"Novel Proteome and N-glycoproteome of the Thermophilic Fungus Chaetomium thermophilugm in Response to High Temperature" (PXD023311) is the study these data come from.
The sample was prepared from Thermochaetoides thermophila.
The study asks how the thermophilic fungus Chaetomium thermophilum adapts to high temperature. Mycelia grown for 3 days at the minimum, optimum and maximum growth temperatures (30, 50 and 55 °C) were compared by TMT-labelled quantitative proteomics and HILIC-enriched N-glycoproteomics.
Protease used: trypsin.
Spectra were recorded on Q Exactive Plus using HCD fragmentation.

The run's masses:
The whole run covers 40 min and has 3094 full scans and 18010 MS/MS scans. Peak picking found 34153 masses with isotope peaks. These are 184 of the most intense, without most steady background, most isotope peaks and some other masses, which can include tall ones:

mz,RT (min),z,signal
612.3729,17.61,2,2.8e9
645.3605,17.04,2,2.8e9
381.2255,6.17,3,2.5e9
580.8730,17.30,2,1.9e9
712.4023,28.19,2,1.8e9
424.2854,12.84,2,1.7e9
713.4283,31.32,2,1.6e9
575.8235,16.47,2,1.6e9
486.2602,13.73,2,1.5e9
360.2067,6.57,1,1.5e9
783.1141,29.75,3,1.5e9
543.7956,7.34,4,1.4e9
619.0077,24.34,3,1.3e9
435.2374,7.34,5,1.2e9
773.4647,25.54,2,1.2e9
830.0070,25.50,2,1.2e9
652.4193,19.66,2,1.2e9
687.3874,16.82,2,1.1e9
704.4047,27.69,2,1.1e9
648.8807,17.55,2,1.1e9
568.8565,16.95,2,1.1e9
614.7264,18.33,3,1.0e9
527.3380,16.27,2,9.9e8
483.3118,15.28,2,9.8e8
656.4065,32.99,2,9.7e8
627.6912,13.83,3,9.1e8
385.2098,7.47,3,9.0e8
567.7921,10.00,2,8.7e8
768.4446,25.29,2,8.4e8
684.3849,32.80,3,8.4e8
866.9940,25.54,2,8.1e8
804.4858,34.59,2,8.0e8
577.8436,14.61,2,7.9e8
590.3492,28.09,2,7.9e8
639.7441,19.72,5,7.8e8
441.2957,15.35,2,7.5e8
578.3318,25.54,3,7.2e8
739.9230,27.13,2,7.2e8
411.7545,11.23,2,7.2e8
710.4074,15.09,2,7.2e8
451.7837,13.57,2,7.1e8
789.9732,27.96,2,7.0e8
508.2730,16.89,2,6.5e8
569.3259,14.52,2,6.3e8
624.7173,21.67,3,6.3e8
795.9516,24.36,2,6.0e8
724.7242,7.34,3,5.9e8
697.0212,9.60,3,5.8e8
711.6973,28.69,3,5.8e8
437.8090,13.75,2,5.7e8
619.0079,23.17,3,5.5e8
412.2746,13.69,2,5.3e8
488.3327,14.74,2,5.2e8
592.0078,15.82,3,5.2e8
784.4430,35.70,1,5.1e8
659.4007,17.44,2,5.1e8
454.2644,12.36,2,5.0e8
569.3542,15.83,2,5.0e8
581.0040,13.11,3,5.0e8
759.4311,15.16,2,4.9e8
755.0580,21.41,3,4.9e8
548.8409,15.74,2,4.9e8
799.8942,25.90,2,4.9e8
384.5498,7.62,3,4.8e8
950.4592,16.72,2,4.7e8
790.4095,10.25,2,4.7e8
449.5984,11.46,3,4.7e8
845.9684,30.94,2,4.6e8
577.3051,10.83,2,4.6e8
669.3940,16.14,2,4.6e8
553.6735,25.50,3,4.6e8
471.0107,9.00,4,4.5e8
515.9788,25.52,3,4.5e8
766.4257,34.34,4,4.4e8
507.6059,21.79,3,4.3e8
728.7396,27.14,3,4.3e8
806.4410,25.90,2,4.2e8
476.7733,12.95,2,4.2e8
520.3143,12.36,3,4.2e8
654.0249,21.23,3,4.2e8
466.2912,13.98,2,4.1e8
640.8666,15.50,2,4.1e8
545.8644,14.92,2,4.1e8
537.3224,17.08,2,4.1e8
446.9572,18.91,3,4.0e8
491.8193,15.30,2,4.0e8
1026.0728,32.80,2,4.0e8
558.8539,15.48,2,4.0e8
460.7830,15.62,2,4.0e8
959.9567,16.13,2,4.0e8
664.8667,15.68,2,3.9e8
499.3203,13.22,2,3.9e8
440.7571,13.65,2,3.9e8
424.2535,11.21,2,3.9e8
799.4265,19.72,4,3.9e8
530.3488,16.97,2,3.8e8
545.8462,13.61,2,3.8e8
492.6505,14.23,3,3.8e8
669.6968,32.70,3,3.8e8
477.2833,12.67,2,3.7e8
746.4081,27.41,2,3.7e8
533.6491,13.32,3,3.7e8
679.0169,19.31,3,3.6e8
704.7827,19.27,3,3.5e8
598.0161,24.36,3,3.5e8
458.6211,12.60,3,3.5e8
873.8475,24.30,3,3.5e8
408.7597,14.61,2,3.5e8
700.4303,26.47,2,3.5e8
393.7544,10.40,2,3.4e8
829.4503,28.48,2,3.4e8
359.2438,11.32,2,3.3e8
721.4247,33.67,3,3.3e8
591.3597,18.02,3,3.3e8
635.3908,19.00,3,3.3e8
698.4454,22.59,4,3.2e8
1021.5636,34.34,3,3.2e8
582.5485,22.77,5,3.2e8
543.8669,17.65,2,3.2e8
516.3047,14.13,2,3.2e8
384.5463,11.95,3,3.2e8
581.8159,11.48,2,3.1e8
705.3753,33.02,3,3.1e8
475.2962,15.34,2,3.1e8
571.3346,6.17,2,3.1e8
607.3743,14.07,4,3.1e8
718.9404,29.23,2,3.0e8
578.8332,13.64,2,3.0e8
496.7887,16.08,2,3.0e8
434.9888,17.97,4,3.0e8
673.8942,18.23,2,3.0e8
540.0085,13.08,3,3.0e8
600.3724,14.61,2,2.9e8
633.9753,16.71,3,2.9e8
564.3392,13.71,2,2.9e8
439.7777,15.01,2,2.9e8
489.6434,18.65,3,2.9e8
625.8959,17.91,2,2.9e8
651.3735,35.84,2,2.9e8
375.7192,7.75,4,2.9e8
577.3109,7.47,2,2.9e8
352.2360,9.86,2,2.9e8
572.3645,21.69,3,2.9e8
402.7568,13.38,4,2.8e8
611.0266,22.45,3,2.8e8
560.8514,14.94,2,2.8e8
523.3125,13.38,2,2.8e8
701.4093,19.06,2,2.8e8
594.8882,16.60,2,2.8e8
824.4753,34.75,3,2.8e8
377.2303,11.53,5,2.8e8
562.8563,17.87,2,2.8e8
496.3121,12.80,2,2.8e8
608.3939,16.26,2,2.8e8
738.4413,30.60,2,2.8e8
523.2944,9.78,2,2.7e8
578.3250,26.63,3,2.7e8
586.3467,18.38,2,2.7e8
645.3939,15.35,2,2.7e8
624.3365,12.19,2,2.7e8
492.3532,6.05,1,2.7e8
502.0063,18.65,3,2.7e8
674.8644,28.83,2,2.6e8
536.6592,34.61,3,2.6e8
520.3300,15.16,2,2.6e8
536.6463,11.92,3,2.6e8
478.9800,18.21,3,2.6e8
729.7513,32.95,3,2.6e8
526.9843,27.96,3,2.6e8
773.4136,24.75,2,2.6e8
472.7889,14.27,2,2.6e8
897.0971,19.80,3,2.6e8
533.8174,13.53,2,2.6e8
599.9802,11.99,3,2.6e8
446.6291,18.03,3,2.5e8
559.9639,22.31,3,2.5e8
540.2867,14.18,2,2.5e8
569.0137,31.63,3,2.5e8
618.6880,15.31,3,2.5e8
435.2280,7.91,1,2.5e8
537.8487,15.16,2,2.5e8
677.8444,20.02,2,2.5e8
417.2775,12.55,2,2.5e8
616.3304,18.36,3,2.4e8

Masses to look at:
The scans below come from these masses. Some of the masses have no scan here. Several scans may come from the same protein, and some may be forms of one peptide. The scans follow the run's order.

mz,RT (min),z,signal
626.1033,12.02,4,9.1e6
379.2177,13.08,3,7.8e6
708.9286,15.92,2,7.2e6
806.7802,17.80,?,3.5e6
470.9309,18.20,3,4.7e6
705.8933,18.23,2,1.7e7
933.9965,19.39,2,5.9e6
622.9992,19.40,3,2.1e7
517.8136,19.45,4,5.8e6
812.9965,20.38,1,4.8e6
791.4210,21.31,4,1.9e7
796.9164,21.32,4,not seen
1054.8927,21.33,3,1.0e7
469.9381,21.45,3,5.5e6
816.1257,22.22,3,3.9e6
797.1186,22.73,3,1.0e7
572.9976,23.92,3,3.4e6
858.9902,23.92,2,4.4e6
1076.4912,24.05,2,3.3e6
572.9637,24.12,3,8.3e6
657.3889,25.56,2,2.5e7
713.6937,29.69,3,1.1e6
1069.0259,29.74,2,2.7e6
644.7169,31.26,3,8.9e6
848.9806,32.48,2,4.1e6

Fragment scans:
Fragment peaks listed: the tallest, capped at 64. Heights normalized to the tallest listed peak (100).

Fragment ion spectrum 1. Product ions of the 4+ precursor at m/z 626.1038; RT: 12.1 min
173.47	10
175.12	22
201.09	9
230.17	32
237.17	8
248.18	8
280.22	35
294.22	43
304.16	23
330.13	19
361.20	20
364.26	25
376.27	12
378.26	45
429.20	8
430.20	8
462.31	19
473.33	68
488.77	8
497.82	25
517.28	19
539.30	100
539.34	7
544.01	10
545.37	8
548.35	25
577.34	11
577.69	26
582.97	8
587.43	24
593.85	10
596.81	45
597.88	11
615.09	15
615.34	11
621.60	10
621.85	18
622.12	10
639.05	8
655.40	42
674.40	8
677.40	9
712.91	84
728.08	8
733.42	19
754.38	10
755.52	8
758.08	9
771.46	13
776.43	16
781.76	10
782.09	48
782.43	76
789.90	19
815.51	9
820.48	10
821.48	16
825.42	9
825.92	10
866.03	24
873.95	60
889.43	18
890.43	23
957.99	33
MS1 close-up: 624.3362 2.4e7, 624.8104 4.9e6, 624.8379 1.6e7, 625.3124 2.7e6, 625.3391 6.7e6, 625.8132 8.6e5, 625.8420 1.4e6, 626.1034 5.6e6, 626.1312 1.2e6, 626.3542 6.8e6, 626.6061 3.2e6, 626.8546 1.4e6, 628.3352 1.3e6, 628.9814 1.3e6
Interpreted peaks: y1 = 175.12, tag ion = 230.17, b1^2 = 294.22, y2 = 304.16, internal VDD = 330.13, b3^2 = 378.26, b5^2 = 462.31, y5^2 = 488.77, b6^2 = 497.82, y6^2 = 539.30, b7-H2O^2 = 539.34, b7^2 = 548.35, y13^3 = 582.97, b1 = 587.43, y7^2 = 596.81, b8^2 = 597.88, precursor-H2O^4 = 621.60, precursor-NH3^4 = 621.85, b9^2 = 655.40, b10^2 = 712.91, b14^3 = 733.42, y10^2 = 754.38, b3 = 755.52, b15^3 = 776.43, y11^2 = 789.90, y12^2 = 825.42, y12^2 iso1 = 825.92, y13^2 = 873.95, y15^2 = 957.99
First choice: (+229.16)-K(+229.16)PAPAATVDDTPK(+229.16)W(+31.99)ER
P(correct): 0.85
Close rivals: nothing close
Protein: Major facilitator superfamily (MFS) profile domain-containing protein (CTHT_0057310, G0SCI1, Chaetomium thermophilum)

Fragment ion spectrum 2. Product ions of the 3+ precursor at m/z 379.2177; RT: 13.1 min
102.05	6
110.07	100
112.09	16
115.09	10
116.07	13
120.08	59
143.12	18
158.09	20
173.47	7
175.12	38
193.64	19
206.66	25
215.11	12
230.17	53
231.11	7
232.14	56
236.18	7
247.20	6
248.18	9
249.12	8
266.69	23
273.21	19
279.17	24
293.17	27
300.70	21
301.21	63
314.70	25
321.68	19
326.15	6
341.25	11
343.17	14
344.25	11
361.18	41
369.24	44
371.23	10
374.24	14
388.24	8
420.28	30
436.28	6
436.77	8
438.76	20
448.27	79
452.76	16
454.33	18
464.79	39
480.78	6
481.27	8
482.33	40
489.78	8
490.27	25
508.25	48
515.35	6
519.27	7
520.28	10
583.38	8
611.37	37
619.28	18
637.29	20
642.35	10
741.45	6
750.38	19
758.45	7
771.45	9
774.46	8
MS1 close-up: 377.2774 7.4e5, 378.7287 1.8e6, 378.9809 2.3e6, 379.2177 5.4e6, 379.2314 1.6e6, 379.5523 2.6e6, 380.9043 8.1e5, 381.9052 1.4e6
Interpreted peaks: E immonium = 102.05, R-NH3 immonium = 112.09, F immonium = 120.08, y1-NH3 = 158.09, y1 = 175.12, b1^2 = 193.64, y2-NH3 = 215.11, tag ion = 230.17, y2 = 232.14, b3^2 = 314.70, y3-H2O = 343.17, y3 = 361.18, b4^2 = 388.24, b5^2 = 452.76, b6^2 = 481.27, b2-NH3 = 482.33, y4 = 508.25, b3-NH3 = 611.37, y5-H2O = 619.28, y5 = 637.29, y6 = 750.38
First choice: (+229.16)-RLEFEGR
P(correct): 0.99
Close rivals: nothing close
Protein: Structural maintenance of chromosomes protein (CTHT_0026200, G0S6B9, Chaetomium thermophilum)

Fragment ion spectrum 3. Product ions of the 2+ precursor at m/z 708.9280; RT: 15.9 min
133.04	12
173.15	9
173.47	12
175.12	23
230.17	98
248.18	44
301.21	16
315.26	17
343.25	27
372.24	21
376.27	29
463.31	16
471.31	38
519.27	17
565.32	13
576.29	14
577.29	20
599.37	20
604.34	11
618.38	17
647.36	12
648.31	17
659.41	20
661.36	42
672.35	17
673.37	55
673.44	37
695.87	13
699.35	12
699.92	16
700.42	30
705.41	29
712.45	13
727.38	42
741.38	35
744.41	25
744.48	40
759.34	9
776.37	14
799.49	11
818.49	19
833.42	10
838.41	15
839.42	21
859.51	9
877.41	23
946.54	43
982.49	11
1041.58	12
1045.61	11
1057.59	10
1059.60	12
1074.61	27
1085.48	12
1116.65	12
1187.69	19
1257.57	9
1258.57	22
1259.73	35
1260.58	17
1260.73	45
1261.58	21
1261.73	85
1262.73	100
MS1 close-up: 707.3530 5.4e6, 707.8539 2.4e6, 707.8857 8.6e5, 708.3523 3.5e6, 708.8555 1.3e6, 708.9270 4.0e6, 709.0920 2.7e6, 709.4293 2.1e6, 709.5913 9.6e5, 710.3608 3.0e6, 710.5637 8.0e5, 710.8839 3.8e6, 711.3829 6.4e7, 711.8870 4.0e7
Interpreted peaks: tag ion = 230.17, a1 = 315.26, b1 = 343.25, y1 = 376.27, b2 = 471.31, b3 = 599.37, y4 = 618.38, precursor-H2O^2 = 699.92, precursor-NH3^2 = 700.42, y5 = 705.41, b4 = 712.45, b5 = 799.49, y6 = 818.49, y7 = 946.54, b8 = 1041.58, y8-NH3 = 1057.59, y8 = 1074.61
First choice: (+229.16)-IQQLSGGQK(+229.16)
P(correct): 0.99
Close rivals: nothing close
Protein: Structural maintenance of chromosomes protein (CTHT_0026200, G0S6B9, Chaetomium thermophilum)

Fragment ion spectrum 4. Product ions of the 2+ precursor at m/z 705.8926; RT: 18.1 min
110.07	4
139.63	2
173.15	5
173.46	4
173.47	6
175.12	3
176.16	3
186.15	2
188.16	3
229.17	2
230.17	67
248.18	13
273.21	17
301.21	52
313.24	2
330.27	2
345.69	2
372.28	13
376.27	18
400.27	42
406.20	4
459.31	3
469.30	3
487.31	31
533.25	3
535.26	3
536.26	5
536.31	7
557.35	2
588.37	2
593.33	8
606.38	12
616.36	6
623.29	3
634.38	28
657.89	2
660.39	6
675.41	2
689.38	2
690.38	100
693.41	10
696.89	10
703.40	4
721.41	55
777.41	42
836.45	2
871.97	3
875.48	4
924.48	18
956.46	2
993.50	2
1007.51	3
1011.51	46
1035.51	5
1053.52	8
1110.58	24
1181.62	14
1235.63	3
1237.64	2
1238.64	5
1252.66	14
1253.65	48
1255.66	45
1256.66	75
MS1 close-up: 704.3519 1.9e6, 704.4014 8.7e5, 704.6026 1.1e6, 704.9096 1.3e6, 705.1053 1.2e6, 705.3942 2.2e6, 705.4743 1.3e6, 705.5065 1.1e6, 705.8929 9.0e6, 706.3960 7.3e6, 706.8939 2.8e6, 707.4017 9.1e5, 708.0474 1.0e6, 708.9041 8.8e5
Interpreted peaks: tag ion = 230.17, a1 = 273.21, b1 = 301.21, y4^2 = 345.69, a2 = 372.28, y1 = 376.27, b2 = 400.27, a3 = 459.31, b3-H2O = 469.30, b3 = 487.31, y2 = 536.31, y3 = 593.33, a4 = 606.38, b4-H2O = 616.36, b4 = 634.38, y4 = 690.38, a5 = 693.41, precursor-H2O^2 = 696.89, b5-H2O = 703.40, b5 = 721.41, y5 = 777.41, b7 = 875.48, y6 = 924.48, y7-H2O = 993.50, a8 = 1007.51, y7 = 1011.51, b8 = 1035.51, y8 = 1110.58
First choice: (+229.16)-AVSFSPGC(+57.02)K(+229.16)
P(correct): 0.99
Close rivals: nothing close
Protein: Putative antiviral protein (CTHT_0001720, G0RZ51, Chaetomium thermophilum)

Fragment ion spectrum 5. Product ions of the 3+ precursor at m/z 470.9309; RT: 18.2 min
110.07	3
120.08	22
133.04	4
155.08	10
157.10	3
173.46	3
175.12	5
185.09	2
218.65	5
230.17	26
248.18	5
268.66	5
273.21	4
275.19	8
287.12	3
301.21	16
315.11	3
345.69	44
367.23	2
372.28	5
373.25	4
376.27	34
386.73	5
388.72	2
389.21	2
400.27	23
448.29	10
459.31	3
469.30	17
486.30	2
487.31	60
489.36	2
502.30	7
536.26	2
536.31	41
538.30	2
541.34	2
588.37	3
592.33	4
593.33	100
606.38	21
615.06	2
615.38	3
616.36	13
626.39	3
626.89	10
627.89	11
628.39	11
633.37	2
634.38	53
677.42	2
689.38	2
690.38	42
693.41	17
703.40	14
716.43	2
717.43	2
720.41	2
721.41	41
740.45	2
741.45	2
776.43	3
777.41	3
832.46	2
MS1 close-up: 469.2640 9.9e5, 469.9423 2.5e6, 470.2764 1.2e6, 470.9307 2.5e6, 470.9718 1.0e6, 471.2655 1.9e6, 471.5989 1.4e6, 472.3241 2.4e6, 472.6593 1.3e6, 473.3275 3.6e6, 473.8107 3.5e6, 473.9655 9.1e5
The same neutral mass as scan 4, in a different charge state and at about the same time. Shared peaks include scan 4's b4, b5, y1, y2, y3, y4, y4^2 and y5.
Interpreted peaks: F immonium = 120.08, C(cam) immonium = 133.04, internal PG = 155.08, internal SP-CO = 157.10, internal SP = 185.09, tag ion = 230.17, y2^2 = 268.66, a1 = 273.21, b1 = 301.21, internal PGC(+57.02) = 315.11, y4^2 = 345.69, a2 = 372.28, y1 = 376.27, y5^2 = 389.21, b2 = 400.27, a3 = 459.31, b3-H2O = 469.30, b3 = 487.31, y2 = 536.31, y3 = 593.33, a4 = 606.38, b4-H2O = 616.36, b4 = 634.38, y4 = 690.38, a5 = 693.41, b5-H2O = 703.40, b5 = 721.41, y5 = 777.41
First choice: (+229.16)-AVSFSPGC(+57.02)K(+229.16)
P(correct): 0.99
Close rivals: nothing close
Protein: Putative antiviral protein (CTHT_0001720, G0RZ51, Chaetomium thermophilum)

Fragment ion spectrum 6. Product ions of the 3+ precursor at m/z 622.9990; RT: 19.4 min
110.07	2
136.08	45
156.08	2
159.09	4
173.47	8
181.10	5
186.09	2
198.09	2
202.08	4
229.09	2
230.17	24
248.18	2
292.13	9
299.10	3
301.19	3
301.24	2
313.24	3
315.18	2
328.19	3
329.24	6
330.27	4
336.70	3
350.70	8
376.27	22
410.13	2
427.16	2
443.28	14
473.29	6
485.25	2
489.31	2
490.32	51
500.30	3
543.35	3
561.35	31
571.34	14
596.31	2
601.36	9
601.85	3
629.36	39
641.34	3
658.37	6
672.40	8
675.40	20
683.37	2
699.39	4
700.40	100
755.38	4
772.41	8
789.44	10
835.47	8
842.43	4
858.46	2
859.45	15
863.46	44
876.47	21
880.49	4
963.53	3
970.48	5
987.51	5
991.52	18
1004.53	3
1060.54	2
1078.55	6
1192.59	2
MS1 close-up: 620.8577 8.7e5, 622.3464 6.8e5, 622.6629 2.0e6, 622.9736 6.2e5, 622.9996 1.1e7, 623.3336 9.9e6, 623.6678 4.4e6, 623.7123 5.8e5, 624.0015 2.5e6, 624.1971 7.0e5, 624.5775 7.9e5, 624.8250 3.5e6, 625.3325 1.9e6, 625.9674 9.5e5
Interpreted peaks: Y immonium = 136.08, W immonium = 159.09, internal NA = 186.09, internal SN = 202.08, internal NN = 229.09, tag ion = 230.17, internal YQ = 292.13, a1 = 301.24, b1 = 329.24, y1 = 376.27, b2 = 443.28, y2-NH3 = 473.29, y2 = 490.32, y3-H2O = 543.35, y3 = 561.35, a3 = 601.36, b3 = 629.36, y4-NH3 = 658.37, a4 = 672.40, y4 = 675.40, b4-NH3 = 683.37, b4 = 700.40, y5-NH3 = 772.41, y5 = 789.44, a5 = 835.47, y6-H2O = 858.46, y6-NH3 = 859.45, b5 = 863.46, y6 = 876.47, y7-NH3 = 987.51, b6 = 991.52, y7 = 1004.53, b7-H2O = 1060.54, b7 = 1078.55, b8 = 1192.59
First choice: (+229.16)-VNWAYQSNNANK(+229.16)
P(correct): 0.99
Close rivals: nothing close
Protein: Putative polyadenylated RNA protein (CTHT_0071140, G0SFK3, Chaetomium thermophilum)

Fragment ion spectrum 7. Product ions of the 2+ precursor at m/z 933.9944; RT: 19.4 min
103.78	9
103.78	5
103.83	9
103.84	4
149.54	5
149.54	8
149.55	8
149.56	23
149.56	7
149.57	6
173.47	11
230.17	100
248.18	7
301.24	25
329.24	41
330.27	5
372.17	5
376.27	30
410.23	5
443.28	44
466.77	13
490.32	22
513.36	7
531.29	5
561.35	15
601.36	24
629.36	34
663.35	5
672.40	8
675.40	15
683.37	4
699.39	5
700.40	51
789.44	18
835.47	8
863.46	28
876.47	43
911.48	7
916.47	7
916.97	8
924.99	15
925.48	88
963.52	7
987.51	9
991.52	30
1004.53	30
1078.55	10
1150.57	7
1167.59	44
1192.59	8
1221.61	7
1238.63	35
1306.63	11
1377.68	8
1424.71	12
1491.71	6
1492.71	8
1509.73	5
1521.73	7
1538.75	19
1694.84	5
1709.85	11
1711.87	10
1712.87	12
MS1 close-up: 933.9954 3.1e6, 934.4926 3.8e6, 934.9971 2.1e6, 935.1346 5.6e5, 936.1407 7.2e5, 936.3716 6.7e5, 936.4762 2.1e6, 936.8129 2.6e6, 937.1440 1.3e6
The same neutral mass as scan 6, at another charge and at about the same time. The peaks in common include scan 6's b8, y1, y2, y3, y4, y5, y6 and y7.
Interpreted peaks: tag ion = 230.17, a1 = 301.24, b1 = 329.24, internal NWA = 372.17, y1 = 376.27, b2 = 443.28, y2 = 490.32, y3 = 561.35, a3 = 601.36, b3 = 629.36, a4 = 672.40, y4 = 675.40, b4-NH3 = 683.37, b4 = 700.40, y5 = 789.44, a5 = 835.47, b5 = 863.46, y6 = 876.47, precursor-H2O^2 = 924.99, precursor-NH3^2 = 925.48, a6 = 963.52, y7-NH3 = 987.51, b6 = 991.52, y7 = 1004.53, b7 = 1078.55, y8-NH3 = 1150.57, y8 = 1167.59, b8 = 1192.59, y9-NH3 = 1221.61, y9 = 1238.63, b9 = 1306.63, b10 = 1377.68, y10 = 1424.71, b11 = 1491.71, b11 iso1 = 1492.71, y11-NH3 = 1521.73, y11 = 1538.75
First choice: (+229.16)-VNWAYQSNNANK(+229.16)
P(correct): 0.99
Close rivals: nothing close
Protein: Putative polyadenylated RNA protein (CTHT_0071140, G0SFK3, Chaetomium thermophilum)

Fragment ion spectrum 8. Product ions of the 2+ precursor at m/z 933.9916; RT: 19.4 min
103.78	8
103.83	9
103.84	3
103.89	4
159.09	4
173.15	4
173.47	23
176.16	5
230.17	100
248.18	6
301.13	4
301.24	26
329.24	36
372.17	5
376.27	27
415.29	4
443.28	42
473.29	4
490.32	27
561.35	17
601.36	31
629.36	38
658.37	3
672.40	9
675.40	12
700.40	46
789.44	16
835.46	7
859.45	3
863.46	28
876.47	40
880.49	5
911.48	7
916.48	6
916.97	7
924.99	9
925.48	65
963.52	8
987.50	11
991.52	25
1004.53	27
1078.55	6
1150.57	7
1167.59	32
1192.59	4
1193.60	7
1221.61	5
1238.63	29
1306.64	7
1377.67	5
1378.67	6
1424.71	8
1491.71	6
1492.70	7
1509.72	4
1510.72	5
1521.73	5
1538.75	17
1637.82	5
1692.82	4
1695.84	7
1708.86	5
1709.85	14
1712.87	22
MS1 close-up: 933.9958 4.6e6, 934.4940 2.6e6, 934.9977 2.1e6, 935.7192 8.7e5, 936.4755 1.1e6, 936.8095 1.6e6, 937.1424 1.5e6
The same precursor as scan 7 and at about the same time. Shared peaks include scan 7's y4, y5, y6, y7, y8, y9, y10 and y11.
Interpreted peaks: W immonium = 159.09, tag ion = 230.17, internal NW = 301.13, a1 = 301.24, b1 = 329.24, internal NWA = 372.17, y1 = 376.27, a2 = 415.29, b2 = 443.28, y2-NH3 = 473.29, y2 = 490.32, y3 = 561.35, a3 = 601.36, b3 = 629.36, y4-NH3 = 658.37, a4 = 672.40, y4 = 675.40, b4 = 700.40, y5 = 789.44, a5 = 835.46, y6-NH3 = 859.45, b5 = 863.46, y6 = 876.47, precursor-H2O^2 = 924.99, precursor-NH3^2 = 925.48, a6 = 963.52, y7-NH3 = 987.50, b6 = 991.52, y7 = 1004.53, b7 = 1078.55, y8-NH3 = 1150.57, y8 = 1167.59, b8 = 1192.59, y9-NH3 = 1221.61, y9 = 1238.63, b9 = 1306.64, b10 = 1377.67, b10 iso1 = 1378.67, y10 = 1424.71, b11 = 1491.71, b11 iso1 = 1492.70, y11-NH3 = 1521.73, y11 = 1538.75
First choice: (+229.16)-VNWAYQSNNANK(+229.16)
P(correct): 0.99
Close rivals: nothing close
Protein: Putative polyadenylated RNA protein (CTHT_0071140, G0SFK3, Chaetomium thermophilum)

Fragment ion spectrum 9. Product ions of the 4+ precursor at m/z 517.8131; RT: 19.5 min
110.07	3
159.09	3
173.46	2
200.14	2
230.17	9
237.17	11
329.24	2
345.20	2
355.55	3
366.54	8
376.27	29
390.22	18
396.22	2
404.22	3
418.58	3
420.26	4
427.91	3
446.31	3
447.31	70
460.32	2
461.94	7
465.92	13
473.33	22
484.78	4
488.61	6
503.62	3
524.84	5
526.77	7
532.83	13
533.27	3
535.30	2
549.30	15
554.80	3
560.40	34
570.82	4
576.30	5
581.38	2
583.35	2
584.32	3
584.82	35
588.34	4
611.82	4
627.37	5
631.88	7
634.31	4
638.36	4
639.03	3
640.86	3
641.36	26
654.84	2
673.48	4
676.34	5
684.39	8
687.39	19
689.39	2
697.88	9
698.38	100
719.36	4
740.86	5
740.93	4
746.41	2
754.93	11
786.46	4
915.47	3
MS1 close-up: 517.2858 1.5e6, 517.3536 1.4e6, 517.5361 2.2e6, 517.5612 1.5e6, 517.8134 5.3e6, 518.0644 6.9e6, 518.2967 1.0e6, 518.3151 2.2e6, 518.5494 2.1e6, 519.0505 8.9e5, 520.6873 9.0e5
Interpreted peaks: H immonium = 110.07, tag ion = 230.17, b1 = 345.20, b5^3 = 366.54, y1 = 376.27, b6^3 = 390.22, b3^2 = 420.26, b7^3 = 427.91, y2 = 447.31, b8^3 = 465.92, b4^2 = 484.78, b9^3 = 503.62, b5^2 = 549.30, y3 = 560.40, b6-NH3^2 = 576.30, b6^2 = 584.82, b7^2 = 641.36, y4 = 673.48, b8^2 = 698.38, b9-NH3^2 = 746.41, b9^2 = 754.93
First choice: (+229.16)-DK(+229.16)HEQ(+0.98)ALNILAK(+229.16)
P(correct): 0.98
Close rivals: nothing close
Protein: Major facilitator superfamily (MFS) profile domain-containing protein (CTHT_0057310, G0SCI1, Chaetomium thermophilum)

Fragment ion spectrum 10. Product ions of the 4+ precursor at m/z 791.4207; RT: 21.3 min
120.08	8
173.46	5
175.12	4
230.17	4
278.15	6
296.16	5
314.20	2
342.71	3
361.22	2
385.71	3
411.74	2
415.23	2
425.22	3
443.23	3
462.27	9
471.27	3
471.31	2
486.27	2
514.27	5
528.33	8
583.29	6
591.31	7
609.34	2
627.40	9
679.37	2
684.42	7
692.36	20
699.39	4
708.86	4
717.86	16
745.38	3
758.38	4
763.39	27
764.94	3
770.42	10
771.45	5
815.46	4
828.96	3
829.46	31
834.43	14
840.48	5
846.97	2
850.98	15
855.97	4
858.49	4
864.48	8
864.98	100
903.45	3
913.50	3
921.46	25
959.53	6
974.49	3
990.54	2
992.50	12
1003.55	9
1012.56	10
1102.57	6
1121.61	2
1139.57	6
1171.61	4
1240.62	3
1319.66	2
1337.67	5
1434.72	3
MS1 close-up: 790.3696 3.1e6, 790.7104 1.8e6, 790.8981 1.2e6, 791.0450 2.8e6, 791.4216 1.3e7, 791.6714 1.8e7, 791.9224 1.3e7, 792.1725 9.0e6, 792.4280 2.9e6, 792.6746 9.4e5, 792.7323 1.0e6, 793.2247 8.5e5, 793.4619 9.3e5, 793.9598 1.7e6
Interpreted peaks: F immonium = 120.08, y1 = 175.12, tag ion = 230.17, y5^2 = 296.16, y3 = 361.22, internal PPTF = 443.23, y4 = 462.27, b3 = 471.31, internal PPTFA = 514.27, b4 = 528.33, y5 = 591.31, b5 = 627.40, b6 = 684.42, y6 = 692.36, internal PDK(+229.16)E = 699.39, y14-H2O^2 = 708.86, y14^2 = 717.86, y7-H2O = 745.38, y7 = 763.39, b12^2 = 764.94, internal PDK(+229.16)EA = 770.42, b7 = 771.45, b13^2 = 829.46, y8 = 834.43, b8-H2O = 840.48, b14-H2O^2 = 855.97, b8 = 858.49, b14^2 = 864.98, y9-H2O = 903.45, b15^2 = 913.50, y9 = 921.46, b9 = 959.53, y10-H2O = 974.49, y10 = 992.50, b17-H2O^2 = 1003.55, b17^2 = 1012.56, y19^2 = 1102.57, b19^2 = 1121.61, y11 = 1139.57, b11 = 1171.61, y12 = 1240.62, y13-H2O = 1319.66, y13 = 1337.67, y14 = 1434.72
First choice: (+229.16)-GLAGVGSSTPDK(+229.16)EAPPTFASAATETSVR
P(correct): 0.99
Close rivals: nothing close
Protein: Amino acid permease/ SLC12A domain-containing protein (CTHT_0001790, G0RZ58, Chaetomium thermophilum)

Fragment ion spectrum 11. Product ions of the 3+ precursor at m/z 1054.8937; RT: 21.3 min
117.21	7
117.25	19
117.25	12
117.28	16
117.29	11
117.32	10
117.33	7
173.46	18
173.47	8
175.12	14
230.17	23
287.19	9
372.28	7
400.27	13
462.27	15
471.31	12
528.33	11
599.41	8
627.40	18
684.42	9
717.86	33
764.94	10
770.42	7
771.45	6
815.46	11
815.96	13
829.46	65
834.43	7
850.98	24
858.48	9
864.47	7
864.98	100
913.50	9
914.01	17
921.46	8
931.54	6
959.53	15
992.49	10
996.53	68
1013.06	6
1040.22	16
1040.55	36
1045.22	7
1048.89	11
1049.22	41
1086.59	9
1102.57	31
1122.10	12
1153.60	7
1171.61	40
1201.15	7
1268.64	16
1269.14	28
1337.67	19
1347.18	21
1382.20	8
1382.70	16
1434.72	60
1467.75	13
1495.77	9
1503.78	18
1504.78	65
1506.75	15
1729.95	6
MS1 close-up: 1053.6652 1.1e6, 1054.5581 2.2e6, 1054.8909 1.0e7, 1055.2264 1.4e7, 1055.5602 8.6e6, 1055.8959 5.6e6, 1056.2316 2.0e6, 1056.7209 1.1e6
Same neutral mass as scan 10, in a different charge state and at about the same time. The peaks in common include that scan's y4, y8, y9, y10, y13, y14, y14^2 and y19^2.
Interpreted peaks: y1 = 175.12, tag ion = 230.17, b1 = 287.19, a2 = 372.28, b2 = 400.27, y4 = 462.27, b3 = 471.31, b4 = 528.33, a5 = 599.41, b5 = 627.40, b6 = 684.42, y14^2 = 717.86, b12^2 = 764.94, internal PDK(+229.16)EA = 770.42, b7 = 771.45, b13^2 = 829.46, y8 = 834.43, b8 = 858.48, b14^2 = 864.98, b15^2 = 913.50, b15^2 iso1 = 914.01, y9 = 921.46, a9 = 931.54, b9 = 959.53, y10 = 992.49, y17^2 = 996.53, precursor-H2O^3 = 1048.89, precursor-NH3^3 = 1049.22, y19^2 = 1102.57, b11-H2O = 1153.60, b11 = 1171.61, y23^2 = 1268.64, y23^2 iso1 = 1269.14, y13 = 1337.67, y26^2 = 1382.20, y26^2 iso1 = 1382.70, y14 = 1434.72
First choice: (+229.16)-GLAGVGSSTPDK(+229.16)EAPPTFASAATETSVR
P(correct): 0.99
Close rivals: nothing close
Protein: Amino acid permease/ SLC12A domain-containing protein (CTHT_0001790, G0RZ58, Chaetomium thermophilum)

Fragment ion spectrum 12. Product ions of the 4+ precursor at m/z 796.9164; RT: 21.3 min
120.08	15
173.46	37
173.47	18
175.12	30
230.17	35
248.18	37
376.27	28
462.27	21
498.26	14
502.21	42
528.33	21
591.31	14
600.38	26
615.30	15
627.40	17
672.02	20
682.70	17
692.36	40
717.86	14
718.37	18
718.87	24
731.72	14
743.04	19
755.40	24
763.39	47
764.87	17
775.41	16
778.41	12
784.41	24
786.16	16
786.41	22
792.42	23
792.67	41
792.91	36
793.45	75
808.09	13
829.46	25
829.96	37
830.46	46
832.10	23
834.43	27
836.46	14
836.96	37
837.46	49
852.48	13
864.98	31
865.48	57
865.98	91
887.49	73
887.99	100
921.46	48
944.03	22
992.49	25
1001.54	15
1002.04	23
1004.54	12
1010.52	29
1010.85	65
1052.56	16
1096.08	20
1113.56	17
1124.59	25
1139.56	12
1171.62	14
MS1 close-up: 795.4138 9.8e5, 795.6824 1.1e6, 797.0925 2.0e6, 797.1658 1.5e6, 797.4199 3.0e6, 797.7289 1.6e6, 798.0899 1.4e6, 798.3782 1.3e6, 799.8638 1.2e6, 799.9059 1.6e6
Against scan 11, the neutral mass is about 21.98 Da heavier. Shared peaks include scan 11's b5, b11, y1, y4, y8, y9, y10 and y14^2. Shifted by that mass, divided by the ion's charge: scan 11's y19^2 to 1113.56.
Interpreted peaks: F immonium = 120.08, y1 = 175.12, tag ion = 230.17, y4 = 462.27, b4 = 528.33, y5 = 591.31, b5 = 627.40, y17^3 = 672.02, y6 = 692.36, y14^2 = 717.86, y14^2 iso1 = 718.37, y14^2 iso2 = 718.87, y7 = 763.39, precursor-H2O^4 = 792.42, precursor-NH3^4 = 792.67, precursor-NH3^4 iso1 = 792.91, y8 = 834.43, y9 = 921.46, y10 = 992.49, y19^2 = 1113.56, y11 = 1139.56, b11 = 1171.62
First choice: (+229.16)-GLAGVGSSTPDK(+229.16)EAPPTFASAATETSVR, carrying a sodium ion in place of a proton (+21.982 Da) at an undetermined site
P(correct): 0.90
Close rivals: nothing close
Protein: Amino acid permease/ SLC12A domain-containing protein (CTHT_0001790, G0RZ58, Chaetomium thermophilum)

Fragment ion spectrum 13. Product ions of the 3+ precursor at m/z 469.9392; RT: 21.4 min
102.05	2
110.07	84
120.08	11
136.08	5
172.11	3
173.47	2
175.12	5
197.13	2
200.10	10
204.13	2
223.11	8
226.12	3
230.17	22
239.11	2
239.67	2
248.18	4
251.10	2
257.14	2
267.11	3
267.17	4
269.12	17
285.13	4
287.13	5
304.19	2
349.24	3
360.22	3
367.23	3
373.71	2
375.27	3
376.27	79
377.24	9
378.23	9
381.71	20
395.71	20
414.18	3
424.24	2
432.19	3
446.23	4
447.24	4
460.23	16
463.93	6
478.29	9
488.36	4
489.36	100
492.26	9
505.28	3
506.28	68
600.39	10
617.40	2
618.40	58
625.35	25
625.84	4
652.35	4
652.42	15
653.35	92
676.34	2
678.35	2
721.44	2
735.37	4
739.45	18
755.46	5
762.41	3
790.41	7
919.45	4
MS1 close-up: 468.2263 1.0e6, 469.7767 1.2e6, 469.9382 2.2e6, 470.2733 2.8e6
Interpreted peaks: E immonium = 102.05, H immonium = 110.07, F immonium = 120.08, tag ion = 230.17, internal HE-CO = 239.11, internal FH-CO = 257.14, internal HE = 267.11, internal FH = 285.13, a1 = 349.24, y1 = 376.27, b1 = 377.24, y4^2 = 378.23, b4^2 = 395.71, internal EFH = 414.18, b5^2 = 460.23, precursor-H2O^3 = 463.93, a2 = 478.29, y2 = 489.36, b2 = 506.28, y3-H2O = 600.39, y3 = 618.40, a3 = 625.35, b3 = 653.35, y4 = 755.46, a4 = 762.41, b4 = 790.41, b5 = 919.45
First choice: (+229.16)-FEFHEIK(+229.16)
P(correct): 0.99
Close rivals: nothing close
Protein: Major facilitator superfamily (MFS) profile domain-containing protein (CTHT_0057310, G0SCI1, Chaetomium thermophilum)

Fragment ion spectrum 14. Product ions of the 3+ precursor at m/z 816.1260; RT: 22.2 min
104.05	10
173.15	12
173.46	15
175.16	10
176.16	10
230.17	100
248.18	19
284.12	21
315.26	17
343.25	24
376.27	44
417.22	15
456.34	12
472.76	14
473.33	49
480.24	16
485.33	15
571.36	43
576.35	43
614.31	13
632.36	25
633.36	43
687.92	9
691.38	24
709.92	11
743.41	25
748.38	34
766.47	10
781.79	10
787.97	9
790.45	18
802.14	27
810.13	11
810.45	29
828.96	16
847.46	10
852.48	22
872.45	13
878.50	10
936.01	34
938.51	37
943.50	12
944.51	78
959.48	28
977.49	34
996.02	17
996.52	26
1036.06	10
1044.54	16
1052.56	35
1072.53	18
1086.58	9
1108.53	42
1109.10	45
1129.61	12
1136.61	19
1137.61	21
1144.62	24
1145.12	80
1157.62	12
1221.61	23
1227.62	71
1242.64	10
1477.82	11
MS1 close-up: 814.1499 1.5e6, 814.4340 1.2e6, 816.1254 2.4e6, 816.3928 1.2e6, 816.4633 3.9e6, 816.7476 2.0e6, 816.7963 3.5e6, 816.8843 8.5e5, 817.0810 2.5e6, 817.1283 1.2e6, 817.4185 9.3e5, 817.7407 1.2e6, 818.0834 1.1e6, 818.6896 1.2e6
Interpreted peaks: -
First choice: none found

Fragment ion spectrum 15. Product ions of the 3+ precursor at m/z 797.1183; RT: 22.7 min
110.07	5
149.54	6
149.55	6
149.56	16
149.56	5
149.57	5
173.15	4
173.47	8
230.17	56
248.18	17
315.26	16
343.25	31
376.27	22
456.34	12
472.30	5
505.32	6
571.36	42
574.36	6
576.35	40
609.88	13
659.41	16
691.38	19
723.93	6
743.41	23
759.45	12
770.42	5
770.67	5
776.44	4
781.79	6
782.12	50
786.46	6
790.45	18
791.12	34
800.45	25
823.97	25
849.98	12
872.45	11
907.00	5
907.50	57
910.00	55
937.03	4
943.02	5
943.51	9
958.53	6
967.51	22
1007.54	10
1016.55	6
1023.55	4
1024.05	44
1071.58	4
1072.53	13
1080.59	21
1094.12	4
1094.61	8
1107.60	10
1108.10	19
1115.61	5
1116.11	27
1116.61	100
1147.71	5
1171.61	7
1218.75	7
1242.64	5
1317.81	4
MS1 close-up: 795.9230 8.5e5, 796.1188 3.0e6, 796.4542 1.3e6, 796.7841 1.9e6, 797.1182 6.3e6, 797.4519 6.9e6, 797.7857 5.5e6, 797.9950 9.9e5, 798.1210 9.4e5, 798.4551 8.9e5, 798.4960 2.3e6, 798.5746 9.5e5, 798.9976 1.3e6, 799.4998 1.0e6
Interpreted peaks: tag ion = 230.17, a1 = 315.26, b1 = 343.25, y1 = 376.27, b2 = 456.34, y2 = 505.32, b3 = 571.36, y6^2 = 574.36, y3 = 576.35, y7^2 = 609.88, y8^2 = 659.41, y4 = 691.38, y9^2 = 723.93, b5 = 743.41, y10^2 = 759.45, y5 = 790.45, precursor-H2O^3 = 791.12, b11^2 = 800.45, y11^2 = 823.97, b12^2 = 849.98, b6 = 872.45, b13^2 = 907.50, y13^2 = 910.00, b14^2 = 943.02, y14^2 = 967.51, b15^2 = 1007.54, y15^2 = 1024.05, b8 = 1072.53, y6 = 1147.71, b9 = 1171.61, y7 = 1218.75, b10 = 1242.64, y8 = 1317.81
First choice: (+229.16)-IIDGDEAEVAK(+229.16)VDAEK(+229.16)
P(correct): 0.99
Close rivals: nothing close
Protein: Major facilitator superfamily (MFS) profile domain-containing protein (CTHT_0057310, G0SCI1, Chaetomium thermophilum)

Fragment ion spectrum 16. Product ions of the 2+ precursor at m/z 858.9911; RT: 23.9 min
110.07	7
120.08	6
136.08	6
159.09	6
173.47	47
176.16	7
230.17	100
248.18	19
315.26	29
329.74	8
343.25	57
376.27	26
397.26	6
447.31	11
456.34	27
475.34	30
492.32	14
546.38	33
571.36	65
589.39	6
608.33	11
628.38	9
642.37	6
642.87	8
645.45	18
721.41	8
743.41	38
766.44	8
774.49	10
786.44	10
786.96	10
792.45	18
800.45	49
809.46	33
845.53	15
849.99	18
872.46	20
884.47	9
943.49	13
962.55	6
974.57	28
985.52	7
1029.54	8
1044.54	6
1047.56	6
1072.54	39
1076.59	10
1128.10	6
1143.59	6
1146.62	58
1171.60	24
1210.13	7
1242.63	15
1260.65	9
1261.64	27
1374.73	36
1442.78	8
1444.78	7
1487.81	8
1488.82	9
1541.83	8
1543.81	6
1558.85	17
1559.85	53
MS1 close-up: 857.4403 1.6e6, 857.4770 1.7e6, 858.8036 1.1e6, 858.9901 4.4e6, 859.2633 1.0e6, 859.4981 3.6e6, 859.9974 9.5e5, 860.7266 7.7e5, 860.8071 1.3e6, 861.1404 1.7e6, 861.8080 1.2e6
Against scan 15, the neutral mass is about 672.37 Da lighter. The peaks in common include scan 15's b2, b3, b5, b6, b8, b9, b10 and b11^2. Moved by the same mass: scan 15's y6 to 475.34 (y2 here), y7 to 546.38 (y3 here), y8 to 645.45 (y4 here).
Interpreted peaks: tag ion = 230.17, a1 = 315.26, b1 = 343.25, b2 = 456.34, y2 = 475.34, y3 = 546.38, b3 = 571.36, y4 = 645.45, b5 = 743.41, y5 = 774.49, b11^2 = 800.45, y6 = 845.53, precursor-H2O^2 = 849.99, b6 = 872.46, b7 = 943.49, y7 = 974.57, a8 = 1044.54, b8 = 1072.54, y9 = 1146.62, b9 = 1171.60, b10 = 1242.63, y10 = 1261.64, y11 = 1374.73
First choice: (+229.16)-IIDGDEAEVAK(+229.16)V
P(correct): 0.99
Close rivals: nothing close
Protein: Major facilitator superfamily (MFS) profile domain-containing protein (CTHT_0057310, G0SCI1, Chaetomium thermophilum)

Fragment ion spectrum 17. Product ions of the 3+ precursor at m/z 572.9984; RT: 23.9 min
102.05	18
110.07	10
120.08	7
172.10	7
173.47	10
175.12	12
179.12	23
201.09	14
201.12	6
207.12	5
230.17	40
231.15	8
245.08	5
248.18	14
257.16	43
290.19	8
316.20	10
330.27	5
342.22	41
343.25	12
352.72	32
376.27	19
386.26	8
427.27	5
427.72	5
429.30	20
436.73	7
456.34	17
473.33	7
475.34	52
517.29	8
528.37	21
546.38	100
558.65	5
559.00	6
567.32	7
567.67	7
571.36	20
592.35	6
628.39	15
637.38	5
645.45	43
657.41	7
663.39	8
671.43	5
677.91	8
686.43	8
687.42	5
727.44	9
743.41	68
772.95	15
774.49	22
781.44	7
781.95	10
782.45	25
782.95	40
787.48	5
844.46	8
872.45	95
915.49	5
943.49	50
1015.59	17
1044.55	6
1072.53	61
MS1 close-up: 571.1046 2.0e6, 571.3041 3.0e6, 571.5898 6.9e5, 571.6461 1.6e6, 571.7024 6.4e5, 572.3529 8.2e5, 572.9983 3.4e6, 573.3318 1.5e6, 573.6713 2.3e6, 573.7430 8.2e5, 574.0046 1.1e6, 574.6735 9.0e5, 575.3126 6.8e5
Same neutral mass as scan 16, in a different charge state and at about the same time. Shared peaks include scan 16's b5, b6, b7, b8, y2, y3, y4 and y5.
Interpreted peaks: E immonium = 102.05, internal EA = 201.09, tag ion = 230.17, internal DE = 245.08, b1 = 343.25, internal AK(+229.16) = 429.30, b2 = 456.34, y2 = 475.34, y3-H2O = 528.37, y3 = 546.38, precursor-NH3^3 = 567.32, b3 = 571.36, b4 = 628.39, y4 = 645.45, internal EVAK(+229.16) = 657.41, b5 = 743.41, y5 = 774.49, a6 = 844.46, b6 = 872.45, a7 = 915.49, b7 = 943.49, a8 = 1044.55, b8 = 1072.53
First choice: (+229.16)-IIDGDEAEVAK(+229.16)V
P(correct): 0.99
Close rivals: nothing close
Protein: Major facilitator superfamily (MFS) profile domain-containing protein (CTHT_0057310, G0SCI1, Chaetomium thermophilum)

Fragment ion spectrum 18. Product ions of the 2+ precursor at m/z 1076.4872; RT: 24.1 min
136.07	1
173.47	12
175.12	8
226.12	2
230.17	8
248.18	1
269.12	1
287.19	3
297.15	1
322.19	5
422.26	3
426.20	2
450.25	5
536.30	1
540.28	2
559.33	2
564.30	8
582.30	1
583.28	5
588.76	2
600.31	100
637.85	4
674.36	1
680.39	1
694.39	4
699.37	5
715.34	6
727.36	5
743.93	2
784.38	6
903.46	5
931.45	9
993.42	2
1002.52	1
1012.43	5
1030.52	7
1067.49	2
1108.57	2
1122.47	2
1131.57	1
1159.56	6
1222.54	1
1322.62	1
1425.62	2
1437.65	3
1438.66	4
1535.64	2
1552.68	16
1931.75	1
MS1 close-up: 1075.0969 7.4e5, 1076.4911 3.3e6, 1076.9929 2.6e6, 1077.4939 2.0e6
Interpreted peaks: Y immonium = 136.07, y1 = 175.12, internal PGA = 226.12, tag ion = 230.17, b1 = 287.19, internal PGAA = 297.15, a2 = 422.26, internal PGAAE = 426.20, b2 = 450.25, a3 = 536.30, b3 = 564.30, y6-H2O = 582.30, y6-NH3 = 583.28, y6 = 600.31, a4 = 699.37, y7 = 715.34, b4 = 727.36, b5 = 784.38, a6 = 903.46, b6 = 931.45, y9 = 993.42, a7 = 1002.52, b7 = 1030.52, precursor-H2O^2 = 1067.49, y10 = 1122.47, a8 = 1131.57, b8 = 1159.56, b9 = 1322.62, y13 = 1425.62, b10 = 1437.65, b10 iso1 = 1438.66, b11-NH3 = 1535.64, b11 = 1552.68
First choice: (+229.16)-GYNYGFVEYDDPGAAER
P(correct): 0.90
Close rivals: nothing close
Protein: Putative polyadenylated RNA protein (CTHT_0071140, G0SFK3, Chaetomium thermophilum)

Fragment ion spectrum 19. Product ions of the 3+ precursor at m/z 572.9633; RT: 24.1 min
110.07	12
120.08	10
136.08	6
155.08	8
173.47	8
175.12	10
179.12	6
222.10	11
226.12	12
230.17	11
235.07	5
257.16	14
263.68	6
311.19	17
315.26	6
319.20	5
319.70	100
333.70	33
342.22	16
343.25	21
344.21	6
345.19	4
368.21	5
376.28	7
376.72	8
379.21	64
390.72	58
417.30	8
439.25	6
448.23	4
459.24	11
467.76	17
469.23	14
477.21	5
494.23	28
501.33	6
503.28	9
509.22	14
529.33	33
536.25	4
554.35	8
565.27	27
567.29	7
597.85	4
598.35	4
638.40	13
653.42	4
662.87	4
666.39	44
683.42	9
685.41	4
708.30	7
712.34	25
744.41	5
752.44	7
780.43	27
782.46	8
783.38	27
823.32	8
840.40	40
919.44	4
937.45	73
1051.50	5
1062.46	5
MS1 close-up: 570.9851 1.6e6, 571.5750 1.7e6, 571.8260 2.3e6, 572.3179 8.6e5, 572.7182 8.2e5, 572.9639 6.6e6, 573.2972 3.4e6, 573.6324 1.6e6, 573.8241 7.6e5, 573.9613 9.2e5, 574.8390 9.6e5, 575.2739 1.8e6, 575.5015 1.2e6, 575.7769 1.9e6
Interpreted peaks: H immonium = 110.07, F immonium = 120.08, internal PG = 155.08, y1 = 175.12, internal PGA = 226.12, tag ion = 230.17, a1 = 315.26, b3^2 = 333.70, b1 = 343.25, y3 = 379.21, b4^2 = 390.72, b5^2 = 439.25, b6-NH3^2 = 459.24, b6^2 = 467.76, y9^2 = 469.23, y4-NH3 = 477.21, y4 = 494.23, b7^2 = 503.28, b2 = 529.33, y5 = 565.27, precursor-NH3^3 = 567.29, a3 = 638.40, b3 = 666.39, y6 = 712.34, a4 = 752.44, b4 = 780.43, y7 = 783.38, y8 = 840.40, y9 = 937.45, y10 = 1051.50
First choice: (+229.16)-LWHNPGAFAN(+0.98)GFR
P(correct): 0.99
Close rivals: nothing close
Protein: Amino acid permease/ SLC12A domain-containing protein (CTHT_0001790, G0RZ58, Chaetomium thermophilum)

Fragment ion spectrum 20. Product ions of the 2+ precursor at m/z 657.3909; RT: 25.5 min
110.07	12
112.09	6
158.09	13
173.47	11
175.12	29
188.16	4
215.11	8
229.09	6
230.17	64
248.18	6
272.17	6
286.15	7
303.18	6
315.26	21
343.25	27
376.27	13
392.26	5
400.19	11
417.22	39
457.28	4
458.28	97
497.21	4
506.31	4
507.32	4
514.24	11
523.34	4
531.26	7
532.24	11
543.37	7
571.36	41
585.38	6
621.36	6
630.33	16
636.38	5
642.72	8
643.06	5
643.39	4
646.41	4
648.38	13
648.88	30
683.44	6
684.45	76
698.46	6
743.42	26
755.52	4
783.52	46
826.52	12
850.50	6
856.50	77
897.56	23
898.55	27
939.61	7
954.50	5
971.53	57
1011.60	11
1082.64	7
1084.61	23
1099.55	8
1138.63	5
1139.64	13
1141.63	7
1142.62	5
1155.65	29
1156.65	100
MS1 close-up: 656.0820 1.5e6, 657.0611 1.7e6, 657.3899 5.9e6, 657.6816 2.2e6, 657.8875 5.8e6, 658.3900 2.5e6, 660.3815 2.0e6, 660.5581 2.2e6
Interpreted peaks: R-NH3 immonium = 112.09, y1-NH3 = 158.09, y1 = 175.12, y2-NH3 = 215.11, internal NN = 229.09, tag ion = 230.17, y3-NH3 = 286.15, y3 = 303.18, a1 = 315.26, b1 = 343.25, y4-NH3 = 400.19, y4 = 417.22, b2 = 458.28, y5-NH3 = 514.24, y5 = 531.26, a3 = 543.37, b3 = 571.36, y6 = 630.33, precursor-H2O^2 = 648.38, precursor-NH3^2 = 648.88, b4 = 684.45, y7 = 743.42, a5 = 755.52, b5 = 783.52, y8 = 856.50, b6 = 897.56, y9-NH3 = 954.50, y9 = 971.53, b7 = 1011.60, b8 = 1082.64
First choice: (+229.16)-LDILVNNAGR
P(correct): 0.99
Close rivals: nothing close
Protein: Acylglycerone-phosphate reductase-like protein (CTHT_0037250, G0S7W7, Chaetomium thermophilum)

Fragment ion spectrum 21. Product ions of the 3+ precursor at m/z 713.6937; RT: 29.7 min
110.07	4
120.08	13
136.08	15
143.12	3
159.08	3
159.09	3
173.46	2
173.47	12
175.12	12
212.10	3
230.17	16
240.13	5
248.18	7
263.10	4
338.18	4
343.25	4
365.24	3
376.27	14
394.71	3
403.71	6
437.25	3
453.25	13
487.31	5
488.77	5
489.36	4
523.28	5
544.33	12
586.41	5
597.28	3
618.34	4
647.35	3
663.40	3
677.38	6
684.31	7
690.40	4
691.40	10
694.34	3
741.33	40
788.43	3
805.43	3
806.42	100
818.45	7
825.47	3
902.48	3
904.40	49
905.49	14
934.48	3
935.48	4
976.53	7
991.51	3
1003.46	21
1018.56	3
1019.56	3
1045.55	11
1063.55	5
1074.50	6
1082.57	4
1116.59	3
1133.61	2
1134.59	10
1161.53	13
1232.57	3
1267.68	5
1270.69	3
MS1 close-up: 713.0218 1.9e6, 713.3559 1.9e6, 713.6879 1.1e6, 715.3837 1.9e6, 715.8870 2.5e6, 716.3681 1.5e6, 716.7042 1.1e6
Interpreted peaks: F immonium = 120.08, Y immonium = 136.08, internal AS = 159.08, y1 = 175.12, tag ion = 230.17, internal FD = 263.10, y2 = 338.18, b1 = 343.25, y3 = 437.25, b3 = 487.31, b4 = 544.33, y4 = 597.28, y5 = 684.31, b5 = 691.40, y6 = 741.33, b6 = 806.42, y7 = 904.40, b7 = 905.49, b8 = 976.53, y8 = 1003.46, b9-H2O = 1045.55, b9 = 1063.55, y9 = 1074.50, b10-H2O = 1116.59, b10 = 1134.59, y10 = 1161.53, y11 = 1232.57
First choice: (+229.16)-IGSGFDVASAVYGSC(+57.02)VYR selected as M+2
P(correct): 0.99
Close rivals: nothing close
Protein: Phosphomevalonate kinase (CTHT_0031080, G0S485, Chaetomium thermophilum)

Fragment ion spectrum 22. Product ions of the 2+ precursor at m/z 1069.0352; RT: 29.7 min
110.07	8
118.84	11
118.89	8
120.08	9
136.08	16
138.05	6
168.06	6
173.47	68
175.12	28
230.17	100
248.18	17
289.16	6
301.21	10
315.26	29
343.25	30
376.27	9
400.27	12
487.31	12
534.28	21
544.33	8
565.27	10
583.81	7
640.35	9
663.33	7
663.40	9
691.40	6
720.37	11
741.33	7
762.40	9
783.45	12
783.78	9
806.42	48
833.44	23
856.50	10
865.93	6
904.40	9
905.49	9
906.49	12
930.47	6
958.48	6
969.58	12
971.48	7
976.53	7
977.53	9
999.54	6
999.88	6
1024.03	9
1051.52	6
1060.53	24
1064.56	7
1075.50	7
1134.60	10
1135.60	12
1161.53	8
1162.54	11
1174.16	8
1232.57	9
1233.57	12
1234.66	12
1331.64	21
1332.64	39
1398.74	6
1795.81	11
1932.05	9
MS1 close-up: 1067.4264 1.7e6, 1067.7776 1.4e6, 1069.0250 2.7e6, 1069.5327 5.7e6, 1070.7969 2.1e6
Interpreted peaks: F immonium = 120.08, Y immonium = 136.08, y1 = 175.12, tag ion = 230.17, a1 = 315.26, b1 = 343.25, b2 = 400.27, b3 = 487.31, b4 = 544.33, a5 = 663.40, b5 = 691.40, y6 = 741.33, b6 = 806.42, y7 = 904.40, b7 = 905.49, b8 = 976.53, b10 = 1134.60, b10 iso1 = 1135.60, y10 = 1161.53, y10 iso1 = 1162.54, y11 = 1232.57, y11 iso1 = 1233.57, y12 = 1331.64
First choice: (+229.16)-IGSGFDVASAVYGSC(+57.02)VYR
P(correct): 0.99
Close rivals: nothing close
Protein: Phosphomevalonate kinase (CTHT_0031080, G0S485, Chaetomium thermophilum)

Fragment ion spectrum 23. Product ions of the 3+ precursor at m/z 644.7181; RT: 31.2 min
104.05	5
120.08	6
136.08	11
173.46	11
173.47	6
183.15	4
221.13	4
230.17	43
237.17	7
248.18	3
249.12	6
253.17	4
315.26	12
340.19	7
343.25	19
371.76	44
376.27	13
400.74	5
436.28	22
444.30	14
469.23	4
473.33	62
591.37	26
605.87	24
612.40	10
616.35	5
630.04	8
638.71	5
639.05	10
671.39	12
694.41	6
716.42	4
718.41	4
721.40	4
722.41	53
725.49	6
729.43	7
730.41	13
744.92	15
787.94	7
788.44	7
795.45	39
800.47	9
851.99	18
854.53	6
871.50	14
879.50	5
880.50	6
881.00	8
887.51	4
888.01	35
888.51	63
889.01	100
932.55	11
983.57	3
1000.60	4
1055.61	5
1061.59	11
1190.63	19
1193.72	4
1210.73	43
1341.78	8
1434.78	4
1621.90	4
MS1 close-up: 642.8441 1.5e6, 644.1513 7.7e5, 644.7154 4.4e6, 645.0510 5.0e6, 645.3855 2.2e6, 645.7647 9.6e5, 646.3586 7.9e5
Interpreted peaks: M immonium = 104.05, F immonium = 120.08, internal TF-CO = 221.13, tag ion = 230.17, y2^2 = 237.17, internal TF = 249.12, a1 = 315.26, internal PLE = 340.19, b1 = 343.25, y4^2 = 371.76, y1 = 376.27, y5^2 = 436.28, b2 = 444.30, internal PLEE = 469.23, y2 = 473.33, b3 = 591.37, y8^2 = 605.87, y3-NH3 = 612.40, precursor-H2O^3 = 638.71, precursor-NH3^3 = 639.05, y9^2 = 671.39, a4 = 694.41, b4 = 722.41, y4-NH3 = 725.49, b10^2 = 730.41, y10^2 = 744.92, y11^2 = 795.45, y5-NH3 = 854.53, b6 = 932.55, y6-NH3 = 983.57, y6 = 1000.60, b7 = 1061.59, b8 = 1190.63, y8 = 1210.73, y9 = 1341.78
First choice: (+229.16)-LTFMPLEELRPK(+229.16)
P(correct): 0.99
Close rivals: nothing close
Protein: Structural maintenance of chromosomes protein (CTHT_0026200, G0S6B9, Chaetomium thermophilum)

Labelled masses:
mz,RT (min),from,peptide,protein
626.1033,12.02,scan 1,(+229.16)-K(+229.16)PAPAATVDDTPK(+229.16)W(+31.99)ER,Major facilitator superfamily (MFS) profile domain-containing protein (G0SCI1)
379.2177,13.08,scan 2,(+229.16)-RLEFEGR,Structural maintenance of chromosomes protein (G0S6B9)
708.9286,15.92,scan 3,(+229.16)-IQQLSGGQK(+229.16),Structural maintenance of chromosomes protein (G0S6B9)
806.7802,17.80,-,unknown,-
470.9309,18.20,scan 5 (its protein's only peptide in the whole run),(+229.16)-AVSFSPGC(+57.02)K(+229.16),Putative antiviral protein (G0RZ51) (rests on one peptide)
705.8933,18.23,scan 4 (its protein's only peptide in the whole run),(+229.16)-AVSFSPGC(+57.02)K(+229.16),Putative antiviral protein (G0RZ51) (rests on one peptide)
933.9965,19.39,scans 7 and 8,(+229.16)-VNWAYQSNNANK(+229.16),Putative polyadenylated RNA protein (G0SFK3)
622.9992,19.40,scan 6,(+229.16)-VNWAYQSNNANK(+229.16),Putative polyadenylated RNA protein (G0SFK3)
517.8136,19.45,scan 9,(+229.16)-DK(+229.16)HEQ(+0.98)ALNILAK(+229.16),Major facilitator superfamily (MFS) profile domain-containing protein (G0SCI1)
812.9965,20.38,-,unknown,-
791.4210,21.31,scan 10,(+229.16)-GLAGVGSSTPDK(+229.16)EAPPTFASAATETSVR,Amino acid permease/ SLC12A domain-containing protein (G0RZ58)
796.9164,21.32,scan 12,(+229.16)-GLAGVGSSTPDK(+229.16)EAPPTFASAATETSVR with a sodium ion in place of a proton (+21.982 Da) (unlocalised),Amino acid permease/ SLC12A domain-containing protein (G0RZ58)
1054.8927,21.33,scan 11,(+229.16)-GLAGVGSSTPDK(+229.16)EAPPTFASAATETSVR,Amino acid permease/ SLC12A domain-containing protein (G0RZ58)
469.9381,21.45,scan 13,(+229.16)-FEFHEIK(+229.16),Major facilitator superfamily (MFS) profile domain-containing protein (G0SCI1)
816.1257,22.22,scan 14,unknown,-
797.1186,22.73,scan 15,(+229.16)-IIDGDEAEVAK(+229.16)VDAEK(+229.16),Major facilitator superfamily (MFS) profile domain-containing protein (G0SCI1)
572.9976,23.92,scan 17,(+229.16)-IIDGDEAEVAK(+229.16)V,Major facilitator superfamily (MFS) profile domain-containing protein (G0SCI1)
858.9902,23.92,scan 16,(+229.16)-IIDGDEAEVAK(+229.16)V,Major facilitator superfamily (MFS) profile domain-containing protein (G0SCI1)
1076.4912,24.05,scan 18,(+229.16)-GYNYGFVEYDDPGAAER,Putative polyadenylated RNA protein (G0SFK3)
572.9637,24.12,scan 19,(+229.16)-LWHNPGAFAN(+0.98)GFR,Amino acid permease/ SLC12A domain-containing protein (G0RZ58)
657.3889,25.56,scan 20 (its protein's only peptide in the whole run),(+229.16)-LDILVNNAGR,Acylglycerone-phosphate reductase-like protein (G0S7W7) (rests on one peptide)
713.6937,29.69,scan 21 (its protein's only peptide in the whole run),(+229.16)-IGSGFDVASAVYGSC(+57.02)VYR selected as M+2,Phosphomevalonate kinase (G0S485) (rests on one peptide)
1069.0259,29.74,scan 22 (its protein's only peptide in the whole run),(+229.16)-IGSGFDVASAVYGSC(+57.02)VYR,Phosphomevalonate kinase (G0S485) (rests on one peptide)
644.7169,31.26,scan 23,(+229.16)-LTFMPLEELRPK(+229.16),Structural maintenance of chromosomes protein (G0S6B9)
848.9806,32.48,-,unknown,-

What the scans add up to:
- Scans 1, 9, 13, 15, 16 and 17: 5 peptides of Major facilitator superfamily (MFS) profile domain-containing protein (CTHT_0057310, G0SCI1, Chaetomium thermophilum). These scans cover residues 7-22, 227-238, 252-258 and 488-503 of its 512 residues.
- Scans 2, 3 and 23: 3 peptides of Structural maintenance of chromosomes protein (CTHT_0026200, G0S6B9, Chaetomium thermophilum). These scans cover residues 577-588, 809-815 and 1101-1109 of its 1207 residues.
- Scans 6, 7, 8 and 18: 2 peptides of Putative polyadenylated RNA protein (CTHT_0071140, G0SFK3, Chaetomium thermophilum). These scans cover residues 132-148 and 165-176 of its 485 residues.
- Scans 10, 11, 12 and 19: 2 peptides of Amino acid permease/ SLC12A domain-containing protein (CTHT_0001790, G0RZ58, Chaetomium thermophilum). These scans cover residues 7-34 and 248-260 of its 576 residues.